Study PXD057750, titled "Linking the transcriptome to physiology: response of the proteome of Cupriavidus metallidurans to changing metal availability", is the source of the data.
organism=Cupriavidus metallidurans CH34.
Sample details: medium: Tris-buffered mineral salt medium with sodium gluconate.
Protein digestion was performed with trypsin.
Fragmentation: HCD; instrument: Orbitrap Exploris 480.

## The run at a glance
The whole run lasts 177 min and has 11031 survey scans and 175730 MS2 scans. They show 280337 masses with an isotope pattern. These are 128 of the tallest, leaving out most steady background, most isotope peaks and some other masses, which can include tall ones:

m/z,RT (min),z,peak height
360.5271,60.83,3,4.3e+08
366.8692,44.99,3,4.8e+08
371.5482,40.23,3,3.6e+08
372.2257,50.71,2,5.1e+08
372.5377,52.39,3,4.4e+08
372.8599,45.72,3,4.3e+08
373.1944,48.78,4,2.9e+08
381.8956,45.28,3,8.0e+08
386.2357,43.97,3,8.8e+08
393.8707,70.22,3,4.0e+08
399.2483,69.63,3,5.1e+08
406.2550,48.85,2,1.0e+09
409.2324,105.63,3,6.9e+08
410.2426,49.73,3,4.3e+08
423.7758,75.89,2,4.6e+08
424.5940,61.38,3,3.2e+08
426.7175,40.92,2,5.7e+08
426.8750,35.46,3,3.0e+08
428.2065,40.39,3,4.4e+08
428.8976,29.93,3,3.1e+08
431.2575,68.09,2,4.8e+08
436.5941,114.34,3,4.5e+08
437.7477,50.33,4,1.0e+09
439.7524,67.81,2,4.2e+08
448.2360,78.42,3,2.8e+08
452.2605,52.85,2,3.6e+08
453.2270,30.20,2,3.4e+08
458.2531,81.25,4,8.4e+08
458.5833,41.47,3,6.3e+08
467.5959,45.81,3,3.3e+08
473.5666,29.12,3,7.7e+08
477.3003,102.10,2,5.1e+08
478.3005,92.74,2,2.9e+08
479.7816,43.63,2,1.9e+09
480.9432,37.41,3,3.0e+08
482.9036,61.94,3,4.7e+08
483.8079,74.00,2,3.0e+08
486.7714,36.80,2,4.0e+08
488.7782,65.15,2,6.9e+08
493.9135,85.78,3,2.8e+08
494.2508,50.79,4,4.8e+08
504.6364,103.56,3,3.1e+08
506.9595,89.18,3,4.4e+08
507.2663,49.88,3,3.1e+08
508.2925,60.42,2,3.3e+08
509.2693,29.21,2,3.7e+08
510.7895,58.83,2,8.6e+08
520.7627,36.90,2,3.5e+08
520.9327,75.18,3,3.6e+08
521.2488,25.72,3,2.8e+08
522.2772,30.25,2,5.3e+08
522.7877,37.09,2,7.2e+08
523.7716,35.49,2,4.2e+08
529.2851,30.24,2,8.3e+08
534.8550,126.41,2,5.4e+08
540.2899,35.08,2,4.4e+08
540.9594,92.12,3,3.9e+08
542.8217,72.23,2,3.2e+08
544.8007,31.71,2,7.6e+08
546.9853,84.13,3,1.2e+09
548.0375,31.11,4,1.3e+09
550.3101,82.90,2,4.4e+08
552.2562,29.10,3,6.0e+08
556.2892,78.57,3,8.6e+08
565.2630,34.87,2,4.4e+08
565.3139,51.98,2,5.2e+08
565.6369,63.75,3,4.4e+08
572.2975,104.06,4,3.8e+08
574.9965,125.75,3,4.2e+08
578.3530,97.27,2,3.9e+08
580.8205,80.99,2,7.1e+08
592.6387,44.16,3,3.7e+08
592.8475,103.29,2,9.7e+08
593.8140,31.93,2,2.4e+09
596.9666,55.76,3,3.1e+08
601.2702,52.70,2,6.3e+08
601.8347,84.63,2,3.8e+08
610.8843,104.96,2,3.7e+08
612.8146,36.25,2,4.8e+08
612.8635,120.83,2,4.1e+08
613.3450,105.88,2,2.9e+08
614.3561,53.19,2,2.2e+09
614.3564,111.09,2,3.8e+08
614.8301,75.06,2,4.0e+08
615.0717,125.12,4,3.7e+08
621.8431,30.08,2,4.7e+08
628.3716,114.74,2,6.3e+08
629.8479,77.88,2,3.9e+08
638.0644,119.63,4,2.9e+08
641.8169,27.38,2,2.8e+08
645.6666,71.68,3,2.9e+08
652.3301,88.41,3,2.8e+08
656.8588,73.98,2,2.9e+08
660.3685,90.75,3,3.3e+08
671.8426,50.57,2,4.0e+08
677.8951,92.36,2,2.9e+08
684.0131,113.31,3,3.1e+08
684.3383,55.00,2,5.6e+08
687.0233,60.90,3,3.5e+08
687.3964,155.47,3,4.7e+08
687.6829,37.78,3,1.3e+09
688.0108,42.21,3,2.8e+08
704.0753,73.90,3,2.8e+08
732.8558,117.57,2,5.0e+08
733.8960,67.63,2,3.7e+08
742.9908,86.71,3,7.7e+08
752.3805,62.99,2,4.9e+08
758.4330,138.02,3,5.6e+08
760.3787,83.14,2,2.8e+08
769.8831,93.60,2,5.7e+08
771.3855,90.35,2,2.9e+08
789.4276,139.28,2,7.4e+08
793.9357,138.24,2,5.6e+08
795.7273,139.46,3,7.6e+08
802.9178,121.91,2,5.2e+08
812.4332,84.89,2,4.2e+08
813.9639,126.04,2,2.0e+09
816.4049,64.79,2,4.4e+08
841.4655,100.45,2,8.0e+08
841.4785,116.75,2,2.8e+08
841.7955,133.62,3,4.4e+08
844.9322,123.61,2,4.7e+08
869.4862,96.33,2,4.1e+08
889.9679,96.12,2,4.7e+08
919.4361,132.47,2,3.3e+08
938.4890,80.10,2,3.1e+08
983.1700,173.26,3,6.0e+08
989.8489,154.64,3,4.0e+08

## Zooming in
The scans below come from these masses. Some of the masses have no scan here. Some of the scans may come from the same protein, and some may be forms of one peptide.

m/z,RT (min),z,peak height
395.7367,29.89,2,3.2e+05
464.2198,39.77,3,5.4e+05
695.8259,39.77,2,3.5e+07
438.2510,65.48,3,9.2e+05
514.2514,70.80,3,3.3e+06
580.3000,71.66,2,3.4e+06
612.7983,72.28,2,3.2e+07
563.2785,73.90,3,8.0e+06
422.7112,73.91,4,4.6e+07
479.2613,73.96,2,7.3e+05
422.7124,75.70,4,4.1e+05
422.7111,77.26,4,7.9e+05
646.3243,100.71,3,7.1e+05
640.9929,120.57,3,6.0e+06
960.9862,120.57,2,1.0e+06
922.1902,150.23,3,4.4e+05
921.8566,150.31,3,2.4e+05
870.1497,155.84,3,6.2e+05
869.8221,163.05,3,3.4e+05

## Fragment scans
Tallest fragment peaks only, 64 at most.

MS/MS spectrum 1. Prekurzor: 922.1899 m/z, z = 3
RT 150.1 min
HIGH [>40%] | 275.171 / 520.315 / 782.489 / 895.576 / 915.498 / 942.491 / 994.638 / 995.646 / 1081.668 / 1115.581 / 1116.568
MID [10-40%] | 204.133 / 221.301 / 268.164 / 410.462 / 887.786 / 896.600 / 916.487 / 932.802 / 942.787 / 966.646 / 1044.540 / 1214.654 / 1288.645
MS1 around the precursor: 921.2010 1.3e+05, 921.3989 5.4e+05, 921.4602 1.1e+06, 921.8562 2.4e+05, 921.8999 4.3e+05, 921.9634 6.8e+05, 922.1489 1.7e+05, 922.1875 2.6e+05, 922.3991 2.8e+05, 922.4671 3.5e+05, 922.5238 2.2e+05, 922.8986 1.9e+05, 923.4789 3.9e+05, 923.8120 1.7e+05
Likeliest peptide: RVVVTGLGLVSPVGNTVAEGWANLVAGK via the M+1 peak
Certainty: fairly high
What each peak is: 204.13: y2, 275.17: y3, 915.50: y9, 1044.54: y10, 1115.58: y11, 1214.65: y12, 782.49: b8, 895.58: b9, 994.64: b10, 1081.67: b11, 966.65: a10, 995.65: b10 13C

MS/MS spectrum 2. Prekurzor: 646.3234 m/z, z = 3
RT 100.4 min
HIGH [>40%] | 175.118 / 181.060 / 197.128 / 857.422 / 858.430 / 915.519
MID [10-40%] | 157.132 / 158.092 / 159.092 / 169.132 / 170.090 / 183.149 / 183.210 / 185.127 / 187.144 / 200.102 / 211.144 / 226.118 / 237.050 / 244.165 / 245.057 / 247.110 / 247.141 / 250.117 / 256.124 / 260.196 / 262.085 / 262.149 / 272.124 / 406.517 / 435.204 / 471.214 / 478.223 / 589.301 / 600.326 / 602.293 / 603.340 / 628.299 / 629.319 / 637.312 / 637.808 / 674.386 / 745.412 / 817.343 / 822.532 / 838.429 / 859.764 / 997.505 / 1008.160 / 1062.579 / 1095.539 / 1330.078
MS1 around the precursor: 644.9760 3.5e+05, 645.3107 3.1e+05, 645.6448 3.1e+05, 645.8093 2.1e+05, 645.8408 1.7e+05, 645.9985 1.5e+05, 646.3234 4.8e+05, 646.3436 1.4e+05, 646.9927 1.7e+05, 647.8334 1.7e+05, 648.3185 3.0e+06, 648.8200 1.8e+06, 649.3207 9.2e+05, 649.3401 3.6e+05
Likeliest peptide: NM[Oxidation]DTFIHFGIAAGSQALK
Certainty: fairly high
What each peak is: 260.20: y2, 603.34: y6, 674.39: y7, 745.41: y8, 915.52: y10, 1062.58: y11, 600.33: y12^2, 838.43: y16^2, 262.09: b2, 245.06: b2-NH3, 200.10: internal-AAG

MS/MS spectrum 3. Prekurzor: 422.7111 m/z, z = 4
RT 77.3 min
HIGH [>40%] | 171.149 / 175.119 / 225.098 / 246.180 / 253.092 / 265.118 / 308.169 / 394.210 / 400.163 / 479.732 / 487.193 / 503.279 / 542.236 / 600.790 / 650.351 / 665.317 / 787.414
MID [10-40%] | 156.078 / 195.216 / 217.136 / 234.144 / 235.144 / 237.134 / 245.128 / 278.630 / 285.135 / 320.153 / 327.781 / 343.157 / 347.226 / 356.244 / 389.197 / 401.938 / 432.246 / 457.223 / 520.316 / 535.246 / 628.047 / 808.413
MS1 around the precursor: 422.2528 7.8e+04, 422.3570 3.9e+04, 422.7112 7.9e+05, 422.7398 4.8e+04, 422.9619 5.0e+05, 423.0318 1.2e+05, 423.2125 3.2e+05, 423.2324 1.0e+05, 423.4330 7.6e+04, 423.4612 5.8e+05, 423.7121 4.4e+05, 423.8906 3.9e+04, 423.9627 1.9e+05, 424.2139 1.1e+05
Likeliest peptide: FDHSPFAVHFAGEVK
Certainty: high
What each peak is: 246.18: y2, 432.25: y4, 503.28: y5, 650.35: y6, 787.41: y7, 394.21: y7^2, 400.16: b3, 487.19: b4, 308.17: internal-AVH

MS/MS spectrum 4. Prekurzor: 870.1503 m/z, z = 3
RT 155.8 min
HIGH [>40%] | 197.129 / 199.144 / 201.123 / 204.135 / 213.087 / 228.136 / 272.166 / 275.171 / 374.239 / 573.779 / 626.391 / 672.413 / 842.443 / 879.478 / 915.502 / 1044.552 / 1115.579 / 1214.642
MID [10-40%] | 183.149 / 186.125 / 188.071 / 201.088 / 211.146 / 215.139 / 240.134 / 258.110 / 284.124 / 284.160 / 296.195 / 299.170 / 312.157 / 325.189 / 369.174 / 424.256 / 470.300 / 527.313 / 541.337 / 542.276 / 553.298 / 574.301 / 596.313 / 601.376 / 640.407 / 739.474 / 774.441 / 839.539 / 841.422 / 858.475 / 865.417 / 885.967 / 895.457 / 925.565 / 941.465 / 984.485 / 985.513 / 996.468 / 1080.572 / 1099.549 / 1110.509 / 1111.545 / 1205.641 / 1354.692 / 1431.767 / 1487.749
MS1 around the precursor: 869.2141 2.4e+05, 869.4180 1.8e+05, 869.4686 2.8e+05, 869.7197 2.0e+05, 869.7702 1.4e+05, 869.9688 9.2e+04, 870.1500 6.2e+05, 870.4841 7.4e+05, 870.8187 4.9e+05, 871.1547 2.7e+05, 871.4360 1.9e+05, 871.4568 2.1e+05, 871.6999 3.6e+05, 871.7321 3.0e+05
Likeliest peptide: VVVTGLGLVSPVGN[Deamidated]TVAEGWANLVAGK
Certainty: fairly high
What each peak is: 204.14: y2, 275.17: y3, 374.24: y4, 601.38: y6, 672.41: y7, 858.48: y8, 915.50: y9, 1044.55: y10, 1115.58: y11, 1214.64: y12, 1487.75: y15, 842.44: y17^2, 885.97: y18^2, 1205.64: y25^2, 199.14: b2, 626.39: b7, 739.47: b8, 925.57: b10, 186.13: y2-H2O, 470.30: y5-NH3, 197.13: internal-PV, 201.09: internal-AE, 201.12: internal-VT, 228.14: internal-NL, 258.11: internal-AEG, 284.16: internal-VSP, 299.17: internal-ANL, 369.17: internal-PVGN[Deamidated]

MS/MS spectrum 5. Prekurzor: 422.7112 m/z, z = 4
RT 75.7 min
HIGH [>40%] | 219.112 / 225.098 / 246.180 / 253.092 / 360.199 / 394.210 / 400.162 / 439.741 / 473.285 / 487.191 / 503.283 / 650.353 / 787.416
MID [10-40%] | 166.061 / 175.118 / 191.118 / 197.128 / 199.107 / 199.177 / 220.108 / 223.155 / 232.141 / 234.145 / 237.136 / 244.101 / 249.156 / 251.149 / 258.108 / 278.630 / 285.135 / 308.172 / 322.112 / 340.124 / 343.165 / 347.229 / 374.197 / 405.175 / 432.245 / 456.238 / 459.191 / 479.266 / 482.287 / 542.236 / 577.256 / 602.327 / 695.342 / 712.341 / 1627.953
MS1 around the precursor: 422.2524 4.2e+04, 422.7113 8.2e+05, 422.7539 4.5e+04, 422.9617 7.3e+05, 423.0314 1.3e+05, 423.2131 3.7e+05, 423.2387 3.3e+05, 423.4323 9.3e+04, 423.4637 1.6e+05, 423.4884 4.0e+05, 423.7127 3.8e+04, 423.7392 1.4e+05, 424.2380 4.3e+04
The same precursor as scan 3, but 2 min earlier. The peaks in common include that scan's b3, b4, y2, y4, y5, y6, y7 and y7^2.
Likeliest peptide: FDHSPFAVHFAGEVK
Certainty: high
What each peak is: 246.18: y2, 432.25: y4, 503.28: y5, 650.35: y6, 787.42: y7, 394.21: y7^2, 479.27: y9^2, 400.16: b3, 487.19: b4, 244.10: b4^2, 258.11: internal-AGE, 308.17: internal-AVH, 322.11: internal-DHS-H2O, 340.12: internal-DHS, 405.18: internal-FAGE

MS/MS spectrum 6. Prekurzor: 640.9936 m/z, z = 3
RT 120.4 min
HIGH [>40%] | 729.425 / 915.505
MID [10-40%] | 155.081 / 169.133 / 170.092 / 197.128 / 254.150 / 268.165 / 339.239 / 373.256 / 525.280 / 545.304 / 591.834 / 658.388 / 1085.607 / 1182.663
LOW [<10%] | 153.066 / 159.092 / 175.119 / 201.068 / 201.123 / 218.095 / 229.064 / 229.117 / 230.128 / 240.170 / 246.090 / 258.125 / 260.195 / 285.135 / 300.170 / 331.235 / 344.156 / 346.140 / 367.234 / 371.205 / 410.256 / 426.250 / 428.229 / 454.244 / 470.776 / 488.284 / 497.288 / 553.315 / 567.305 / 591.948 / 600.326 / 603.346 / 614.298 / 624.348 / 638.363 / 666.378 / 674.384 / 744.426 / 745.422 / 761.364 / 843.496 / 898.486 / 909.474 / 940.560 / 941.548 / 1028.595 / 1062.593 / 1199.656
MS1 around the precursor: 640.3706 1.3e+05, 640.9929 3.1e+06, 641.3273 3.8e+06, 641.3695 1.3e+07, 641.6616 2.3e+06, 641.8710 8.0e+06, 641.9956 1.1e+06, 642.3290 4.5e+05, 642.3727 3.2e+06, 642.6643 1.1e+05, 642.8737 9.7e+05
Compared with scan 2, this peptide measures about 15.99 Da lighter. Shared peaks include that scan's y2, y6, y7, y8, y11 and y12^2. Moved by the same mass: that scan's b2 to 246.09.
Likeliest peptide: NMDTFIHFGIAAGSQALK
Certainty: fairly high
What each peak is: 260.20: y2, 331.24: y3, 603.35: y6, 674.38: y7, 745.42: y8, 1062.59: y11, 1199.66: y12, 600.33: y12^2, 246.09: b2, 898.49: y10-NH3, 229.06: b2-NH3, 218.10: a2
Probably mixed in: VPGIWAIGDVVR/2 at m/z 641.37, with 175.12: y1, 197.13: b2, 254.15: b3, 367.23: b4, 373.26: y3, 488.28: y4, 545.30: y5, 553.32: b5, 624.35: b6, 658.39: y6, 729.43: y7, 915.51: y8, 1028.60: y9, 1085.61: y10, 1182.66: y11

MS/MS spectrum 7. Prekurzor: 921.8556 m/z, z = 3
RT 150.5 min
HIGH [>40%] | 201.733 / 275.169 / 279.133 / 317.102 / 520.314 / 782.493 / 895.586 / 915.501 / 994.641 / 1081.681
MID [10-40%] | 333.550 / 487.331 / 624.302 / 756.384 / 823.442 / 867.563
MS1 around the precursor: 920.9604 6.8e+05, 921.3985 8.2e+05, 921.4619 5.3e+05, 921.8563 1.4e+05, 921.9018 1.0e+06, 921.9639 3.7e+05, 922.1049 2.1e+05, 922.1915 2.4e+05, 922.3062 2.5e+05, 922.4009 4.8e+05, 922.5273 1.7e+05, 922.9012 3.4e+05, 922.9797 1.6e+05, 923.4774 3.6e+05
Likeliest peptide: RVVVTGLGLVSPVGNTVAEGWANLVAGK
Certainty: fairly high
What each peak is: 275.17: y3, 487.33: y5, 915.50: y9, 782.49: b8, 895.59: b9, 994.64: b10, 1081.68: b11

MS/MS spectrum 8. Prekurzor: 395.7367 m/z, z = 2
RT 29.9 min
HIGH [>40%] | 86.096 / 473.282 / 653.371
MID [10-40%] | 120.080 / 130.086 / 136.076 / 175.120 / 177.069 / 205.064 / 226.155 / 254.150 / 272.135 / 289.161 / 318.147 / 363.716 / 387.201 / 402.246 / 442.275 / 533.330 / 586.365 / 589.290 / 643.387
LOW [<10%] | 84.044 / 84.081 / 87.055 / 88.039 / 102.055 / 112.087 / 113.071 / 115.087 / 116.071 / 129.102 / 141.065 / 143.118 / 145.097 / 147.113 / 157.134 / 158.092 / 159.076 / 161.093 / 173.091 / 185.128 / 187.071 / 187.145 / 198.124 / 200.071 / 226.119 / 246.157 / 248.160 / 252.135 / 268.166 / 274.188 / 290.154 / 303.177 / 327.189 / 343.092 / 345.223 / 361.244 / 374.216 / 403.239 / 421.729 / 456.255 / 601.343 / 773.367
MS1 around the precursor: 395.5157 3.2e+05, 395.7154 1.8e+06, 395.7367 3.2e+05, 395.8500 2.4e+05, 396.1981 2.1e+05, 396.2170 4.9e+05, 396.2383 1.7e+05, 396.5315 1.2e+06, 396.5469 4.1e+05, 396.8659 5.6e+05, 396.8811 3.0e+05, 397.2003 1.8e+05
Likeliest peptide: SGIATITK
Certainty: medium
What each peak is: 147.11: y1, 248.16: y2, 361.24: y3, 533.33: y5, 129.10: y1-H2O, 130.09: y1-NH3, 84.08: K-NH3 immonium, 86.10: L/I immonium
Probably mixed in: M[Oxidation]GIALNR/2 at m/z 395.72, with 175.12: y1, 205.06: b2, 289.16: y2, 318.15: b3, 402.25: y3, 473.28: y4, 586.37: y5, 643.39: y6

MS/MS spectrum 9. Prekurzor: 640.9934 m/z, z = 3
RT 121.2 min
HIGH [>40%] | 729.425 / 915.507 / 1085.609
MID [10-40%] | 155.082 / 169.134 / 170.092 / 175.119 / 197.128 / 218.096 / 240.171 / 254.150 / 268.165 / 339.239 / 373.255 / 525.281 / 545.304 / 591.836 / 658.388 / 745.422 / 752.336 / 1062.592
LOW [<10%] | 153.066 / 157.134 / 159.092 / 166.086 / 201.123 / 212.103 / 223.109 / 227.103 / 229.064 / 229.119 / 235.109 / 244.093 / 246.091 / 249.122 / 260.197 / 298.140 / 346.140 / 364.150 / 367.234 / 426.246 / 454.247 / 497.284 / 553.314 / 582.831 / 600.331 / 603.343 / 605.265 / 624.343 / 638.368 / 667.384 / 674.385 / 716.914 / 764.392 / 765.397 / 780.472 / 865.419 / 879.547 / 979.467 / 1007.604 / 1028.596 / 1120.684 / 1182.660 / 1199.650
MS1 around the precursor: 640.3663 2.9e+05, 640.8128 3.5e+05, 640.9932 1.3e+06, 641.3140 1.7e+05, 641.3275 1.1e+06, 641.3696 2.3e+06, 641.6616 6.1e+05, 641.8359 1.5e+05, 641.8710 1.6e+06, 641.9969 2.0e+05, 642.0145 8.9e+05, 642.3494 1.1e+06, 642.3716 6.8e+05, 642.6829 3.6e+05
Same precursor as scan 6. Shared peaks include that scan's b2, y2, y6, y7, y8, y11, y12 and y12^2.
Likeliest peptide: NMDTFIHFGIAAGSQALK
Certainty: fairly high
What each peak is: 260.20: y2, 603.34: y6, 674.39: y7, 745.42: y8, 1062.59: y11, 1199.65: y12, 600.33: y12^2, 246.09: b2, 229.06: b2-NH3, 218.10: a2
Probably mixed in: VPGIWAIGDVVR/2 at m/z 641.37, with 175.12: y1, 197.13: b2, 254.15: b3, 367.23: b4, 373.26: y3, 545.30: y5, 553.31: b5, 658.39: y6, 729.43: y7, 915.51: y8, 1028.60: y9, 1085.61: y10, 1182.66: y11

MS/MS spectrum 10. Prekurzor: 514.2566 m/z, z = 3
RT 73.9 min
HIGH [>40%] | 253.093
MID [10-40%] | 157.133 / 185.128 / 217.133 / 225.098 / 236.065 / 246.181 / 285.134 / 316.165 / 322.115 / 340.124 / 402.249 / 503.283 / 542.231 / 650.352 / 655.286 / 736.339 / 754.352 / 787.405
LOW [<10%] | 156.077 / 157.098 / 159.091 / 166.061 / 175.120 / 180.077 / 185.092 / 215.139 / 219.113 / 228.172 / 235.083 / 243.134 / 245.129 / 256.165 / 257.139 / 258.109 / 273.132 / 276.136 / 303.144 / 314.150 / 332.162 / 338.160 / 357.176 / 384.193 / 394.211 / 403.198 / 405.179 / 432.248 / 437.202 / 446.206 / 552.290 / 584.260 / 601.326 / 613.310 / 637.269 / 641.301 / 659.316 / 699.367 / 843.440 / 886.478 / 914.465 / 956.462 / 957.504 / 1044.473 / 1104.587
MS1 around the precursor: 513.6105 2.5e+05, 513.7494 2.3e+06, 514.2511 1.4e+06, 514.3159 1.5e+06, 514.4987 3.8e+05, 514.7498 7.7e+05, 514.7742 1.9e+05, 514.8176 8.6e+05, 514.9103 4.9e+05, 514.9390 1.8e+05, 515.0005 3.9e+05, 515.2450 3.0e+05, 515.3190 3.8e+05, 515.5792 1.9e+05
Compared with scan 3, this peptide measures about 147.07 Da lighter. Recurring here: scan 3's y2, y4, y5, y6, y7 and y7^2. Shifted by that mass: scan 3's b3 to 253.09 (b2 here), b4 to 340.12 (b3 here).
Likeliest peptide: DHSPFAVHFAGEVK
Certainty: high
What each peak is: 246.18: y2, 432.25: y4, 503.28: y5, 650.35: y6, 787.41: y7, 394.21: y7^2, 886.48: y8, 957.50: y9, 1104.59: y10, 601.33: y11^2, 253.09: b2, 340.12: b3, 655.29: b6, 754.35: b7, 446.21: b8^2, 228.17: y2-H2O, 235.08: b2-H2O, 322.12: b3-H2O, 637.27: b6-H2O, 736.34: b7-H2O, 437.20: b8-H2O^2, 225.10: a2, 157.10: internal-SP-CO, 185.09: internal-SP, 217.13: internal-PF-CO, 219.11: internal-FA, 245.13: internal-PF, 257.14: internal-HF-CO, 258.11: internal-AGE, 276.14: internal-FAG, 285.13: internal-HF, 314.15: internal-SPF-H2O, 316.17: internal-PFA, 332.16: internal-SPF, 357.18: internal-AGEV, 403.20: internal-SPFA, 405.18: internal-FAGE, 552.29: internal-PFAVH

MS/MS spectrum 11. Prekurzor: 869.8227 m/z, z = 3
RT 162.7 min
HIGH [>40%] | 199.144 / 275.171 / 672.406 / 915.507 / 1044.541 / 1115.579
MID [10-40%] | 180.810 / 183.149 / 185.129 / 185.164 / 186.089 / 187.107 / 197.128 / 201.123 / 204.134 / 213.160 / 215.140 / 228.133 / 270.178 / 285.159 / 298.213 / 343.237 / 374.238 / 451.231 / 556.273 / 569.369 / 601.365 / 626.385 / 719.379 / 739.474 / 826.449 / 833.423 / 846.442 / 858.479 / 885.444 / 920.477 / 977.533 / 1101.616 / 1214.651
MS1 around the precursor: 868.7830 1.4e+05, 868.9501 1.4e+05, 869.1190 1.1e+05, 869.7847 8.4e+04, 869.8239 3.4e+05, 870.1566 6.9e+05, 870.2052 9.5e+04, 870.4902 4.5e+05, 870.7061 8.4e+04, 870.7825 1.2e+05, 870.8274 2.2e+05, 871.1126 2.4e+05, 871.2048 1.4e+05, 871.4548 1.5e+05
Against scan 4, the neutral mass is about 0.98 Da lighter. The peaks in common include scan 4's y4, y6, y7, y8, y9, y10, y11 and y12.
Likeliest peptide: VVVTGLGLVSPVGNTVAEGWANLVAGK
Certainty: high
What each peak is: 204.13: y2, 275.17: y3, 374.24: y4, 601.37: y6, 672.41: y7, 858.48: y8, 915.51: y9, 1044.54: y10, 1115.58: y11, 1214.65: y12, 199.14: b2, 298.21: b3, 569.37: b6, 626.39: b7, 739.47: b8, 187.11: y2-NH3, 833.42: y17-NH3^2, 185.16: internal-LV-CO, 197.13: internal-PV, 201.12: internal-VT, 213.16: internal-LV, 228.13: internal-NL

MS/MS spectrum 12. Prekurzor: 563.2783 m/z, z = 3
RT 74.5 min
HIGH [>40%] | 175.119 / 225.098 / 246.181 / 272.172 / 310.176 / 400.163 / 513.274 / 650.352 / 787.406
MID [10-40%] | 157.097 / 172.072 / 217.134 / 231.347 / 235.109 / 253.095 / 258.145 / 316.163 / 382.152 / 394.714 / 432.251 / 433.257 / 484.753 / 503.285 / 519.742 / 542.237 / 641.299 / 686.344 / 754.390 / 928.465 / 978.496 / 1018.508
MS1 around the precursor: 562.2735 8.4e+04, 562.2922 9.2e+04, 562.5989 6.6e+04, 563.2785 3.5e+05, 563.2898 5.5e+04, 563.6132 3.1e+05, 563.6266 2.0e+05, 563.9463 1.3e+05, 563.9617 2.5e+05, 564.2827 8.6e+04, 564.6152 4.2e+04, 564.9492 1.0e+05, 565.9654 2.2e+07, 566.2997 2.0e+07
The same neutral mass as scan 3, in a different charge state, but 3 min earlier. Recurring here: scan 3's b3, y2, y4, y5, y6 and y7.
Likeliest peptide: FDHSPFAVHFAGEVK
Certainty: fairly high
What each peak is: 246.18: y2, 432.25: y4, 503.29: y5, 650.35: y6, 787.41: y7, 400.16: b3, 519.74: b9^2, 382.15: b3-H2O, 235.11: a2

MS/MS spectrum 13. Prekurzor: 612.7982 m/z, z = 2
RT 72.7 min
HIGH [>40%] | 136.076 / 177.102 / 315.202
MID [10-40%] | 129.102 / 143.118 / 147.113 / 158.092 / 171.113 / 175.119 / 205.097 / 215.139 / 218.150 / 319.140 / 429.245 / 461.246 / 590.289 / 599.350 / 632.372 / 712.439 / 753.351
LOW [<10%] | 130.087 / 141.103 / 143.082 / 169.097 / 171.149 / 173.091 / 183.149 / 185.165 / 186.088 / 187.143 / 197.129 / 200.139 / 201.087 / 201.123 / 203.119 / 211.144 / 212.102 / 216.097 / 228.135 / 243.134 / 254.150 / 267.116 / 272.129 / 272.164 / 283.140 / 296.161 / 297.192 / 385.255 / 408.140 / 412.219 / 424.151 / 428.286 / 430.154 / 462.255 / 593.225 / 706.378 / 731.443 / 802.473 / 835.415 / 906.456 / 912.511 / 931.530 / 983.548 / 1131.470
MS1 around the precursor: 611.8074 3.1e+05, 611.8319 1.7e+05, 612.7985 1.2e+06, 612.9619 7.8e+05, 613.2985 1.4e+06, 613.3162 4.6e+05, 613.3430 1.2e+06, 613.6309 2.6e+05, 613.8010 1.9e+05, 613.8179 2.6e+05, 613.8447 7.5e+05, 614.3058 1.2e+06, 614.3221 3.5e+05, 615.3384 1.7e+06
Likeliest peptide: GFNAEDYIPAK
Certainty: high
What each peak is: 147.11: y1, 218.15: y2, 315.20: y3, 428.29: y4, 706.38: y6, 835.42: y7, 906.46: y8, 205.10: b2, 319.14: b3, 129.10: y1-H2O, 130.09: y1-NH3, 200.14: y2-H2O, 201.12: y2-NH3, 297.19: y3-H2O, 177.10: a2, 408.14: internal-EDY, 430.15: internal-NAED, 136.08: Y immonium

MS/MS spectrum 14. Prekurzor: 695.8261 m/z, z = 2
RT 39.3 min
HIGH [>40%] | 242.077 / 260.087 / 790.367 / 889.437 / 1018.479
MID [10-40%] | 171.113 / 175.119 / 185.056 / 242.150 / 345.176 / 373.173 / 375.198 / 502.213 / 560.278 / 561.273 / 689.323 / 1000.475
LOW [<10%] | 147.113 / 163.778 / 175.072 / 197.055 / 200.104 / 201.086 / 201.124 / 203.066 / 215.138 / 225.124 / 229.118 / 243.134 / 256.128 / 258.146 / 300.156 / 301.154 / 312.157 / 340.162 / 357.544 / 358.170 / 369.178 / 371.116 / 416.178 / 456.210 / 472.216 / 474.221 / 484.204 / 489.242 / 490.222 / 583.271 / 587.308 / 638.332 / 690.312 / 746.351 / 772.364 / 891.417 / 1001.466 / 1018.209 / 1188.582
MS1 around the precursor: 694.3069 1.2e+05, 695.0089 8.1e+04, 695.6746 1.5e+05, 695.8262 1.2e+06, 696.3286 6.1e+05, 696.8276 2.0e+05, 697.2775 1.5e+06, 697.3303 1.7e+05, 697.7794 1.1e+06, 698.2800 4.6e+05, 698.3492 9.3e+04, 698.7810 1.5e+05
Likeliest peptide: DSGLEVTEANAER
Certainty: high
What each peak is: 175.12: y1, 375.20: y3, 489.24: y4, 560.28: y5, 689.32: y6, 790.37: y7, 889.44: y8, 1018.48: y9, 1188.58: y11, 203.07: b2, 260.09: b3, 373.17: b4, 502.21: b5, 358.17: y3-NH3, 472.22: y4-NH3, 772.36: y7-H2O, 1000.48: y9-H2O, 185.06: b2-H2O, 242.08: b3-H2O, 484.20: b5-H2O, 583.27: b6-H2O, 175.07: a2, 345.18: a4, 474.22: a5, 171.11: internal-GL, 201.09: internal-EA, 201.12: internal-VT, 215.14: internal-LE-CO, 225.12: internal-LE-H2O, 229.12: internal-EV, 243.13: internal-LE, 258.15: internal-SGL, 300.16: internal-GLE, 416.18: internal-TEAN

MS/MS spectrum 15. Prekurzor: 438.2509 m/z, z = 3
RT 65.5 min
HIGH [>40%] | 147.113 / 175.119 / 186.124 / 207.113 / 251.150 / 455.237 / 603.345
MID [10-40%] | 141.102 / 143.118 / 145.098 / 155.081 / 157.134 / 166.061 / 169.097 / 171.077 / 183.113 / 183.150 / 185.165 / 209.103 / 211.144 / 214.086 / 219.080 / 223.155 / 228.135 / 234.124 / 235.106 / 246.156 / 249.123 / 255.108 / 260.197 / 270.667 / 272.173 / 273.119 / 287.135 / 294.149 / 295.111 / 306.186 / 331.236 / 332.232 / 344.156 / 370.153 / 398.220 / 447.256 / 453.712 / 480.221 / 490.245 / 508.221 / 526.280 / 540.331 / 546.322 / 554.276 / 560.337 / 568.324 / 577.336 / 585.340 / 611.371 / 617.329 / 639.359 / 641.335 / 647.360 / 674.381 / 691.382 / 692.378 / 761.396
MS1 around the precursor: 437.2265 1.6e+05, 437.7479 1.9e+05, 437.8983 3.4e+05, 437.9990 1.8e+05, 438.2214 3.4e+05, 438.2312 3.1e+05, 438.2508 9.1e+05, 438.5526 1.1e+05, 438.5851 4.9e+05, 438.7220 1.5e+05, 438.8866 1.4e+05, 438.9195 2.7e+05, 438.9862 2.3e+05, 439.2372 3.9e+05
Against scan 9, this peptide measures about 608.23 Da lighter. Recurring here: scan 9's y2, y6 and y7.
Likeliest peptide: IHFGIAAGSQALK
Certainty: high
What each peak is: 147.11: y1, 260.20: y2, 331.24: y3, 546.32: y5, 603.35: y6, 674.38: y7, 251.15: b2, 398.22: b3, 455.24: b4, 568.32: b5, 639.36: b6, 585.34: y6-H2O, 692.38: b7-H2O, 223.16: a2, 540.33: a5, 255.11: internal-GSQ-H2O, 273.12: internal-GSQ, 287.14: internal-SQA, 344.16: internal-AGSQ

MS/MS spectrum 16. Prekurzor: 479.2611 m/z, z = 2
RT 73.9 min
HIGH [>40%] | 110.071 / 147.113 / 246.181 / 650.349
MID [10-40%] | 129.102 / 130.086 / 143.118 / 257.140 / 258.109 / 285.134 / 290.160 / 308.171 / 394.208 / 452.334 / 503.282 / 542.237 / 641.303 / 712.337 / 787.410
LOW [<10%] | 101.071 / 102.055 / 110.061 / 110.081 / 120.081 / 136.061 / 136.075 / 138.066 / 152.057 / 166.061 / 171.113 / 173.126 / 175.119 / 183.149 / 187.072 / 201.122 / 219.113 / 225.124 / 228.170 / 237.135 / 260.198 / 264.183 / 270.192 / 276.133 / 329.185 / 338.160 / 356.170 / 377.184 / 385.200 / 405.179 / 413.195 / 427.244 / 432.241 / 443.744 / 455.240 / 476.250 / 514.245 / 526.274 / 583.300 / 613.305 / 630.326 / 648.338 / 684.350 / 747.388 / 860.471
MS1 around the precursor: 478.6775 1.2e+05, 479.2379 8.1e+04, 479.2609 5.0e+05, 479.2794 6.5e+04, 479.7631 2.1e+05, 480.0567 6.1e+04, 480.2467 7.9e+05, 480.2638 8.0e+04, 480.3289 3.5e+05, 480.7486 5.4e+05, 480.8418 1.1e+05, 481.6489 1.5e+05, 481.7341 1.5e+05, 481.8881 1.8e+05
Against scan 10, this peptide measures about 583.24 Da lighter. Recurring here: scan 10's y2, y4, y5, y6, y7 and y7^2. Moved by the same mass: that scan's b7 to 171.11 (b2 here).
Likeliest peptide: AVHFAGEVK
Certainty: high
What each peak is: 147.11: y1, 246.18: y2, 432.24: y4, 503.28: y5, 650.35: y6, 787.41: y7, 394.21: y7^2, 443.74: y8^2, 171.11: b2, 308.17: b3, 455.24: b4, 526.27: b5, 583.30: b6, 712.34: b7, 129.10: y1-H2O, 130.09: y1-NH3, 228.17: y2-H2O, 385.20: y7-H2O^2, 290.16: b3-H2O, 143.12: a2, 427.24: a4, 684.35: a7, 187.07: internal-GE, 219.11: internal-FA, 237.14: internal-VH, 257.14: internal-HF-CO, 258.11: internal-AGE, 276.13: internal-FAG, 285.13: internal-HF, 356.17: internal-HFA, 405.18: internal-FAGE, 413.20: internal-HFAG, 102.06: E immonium, 110.07: H immonium, 120.08: F immonium

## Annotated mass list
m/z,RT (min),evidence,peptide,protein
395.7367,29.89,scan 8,SGIATITK (uncertain),"fabF, if the peptide is right"
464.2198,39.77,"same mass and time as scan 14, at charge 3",DSGLEVTEANAER,fabF
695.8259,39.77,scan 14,DSGLEVTEANAER,fabF
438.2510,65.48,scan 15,IHFGIAAGSQALK,fabF
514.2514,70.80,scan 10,DHSPFAVHFAGEVK,fabF
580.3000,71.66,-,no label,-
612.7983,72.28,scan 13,GFNAEDYIPAK,fabF
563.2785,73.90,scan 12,FDHSPFAVHFAGEVK,fabF
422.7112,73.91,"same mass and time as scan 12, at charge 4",FDHSPFAVHFAGEVK,fabF
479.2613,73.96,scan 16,AVHFAGEVK,fabF
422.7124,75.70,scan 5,FDHSPFAVHFAGEVK,fabF
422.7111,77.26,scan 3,FDHSPFAVHFAGEVK,fabF
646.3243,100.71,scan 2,NM[Oxidation]DTFIHFGIAAGSQALK,fabF
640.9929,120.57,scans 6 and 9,NMDTFIHFGIAAGSQALK,fabF
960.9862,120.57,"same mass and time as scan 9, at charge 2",NMDTFIHFGIAAGSQALK,fabF
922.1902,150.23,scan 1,RVVVTGLGLVSPVGNTVAEGWANLVAGK via the M+1 peak,fabF
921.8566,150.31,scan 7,RVVVTGLGLVSPVGNTVAEGWANLVAGK,fabF
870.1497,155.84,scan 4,VVVTGLGLVSPVGN[Deamidated]TVAEGWANLVAGK,fabF
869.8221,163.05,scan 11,VVVTGLGLVSPVGNTVAEGWANLVAGK,fabF

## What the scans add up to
- Scans 1, 2, 3, 4, 5, 6, 7, 9, 10, 11, 12, 13, 14, 15 and 16: 9 peptides of 3-oxoacyl-[acyl-carrier-protein] synthase 2 (fabF, Q1LKM3). These scans cover residues 5-32, 41-66 and 70-100 of its 410 residues. Scan 8 may belong here too.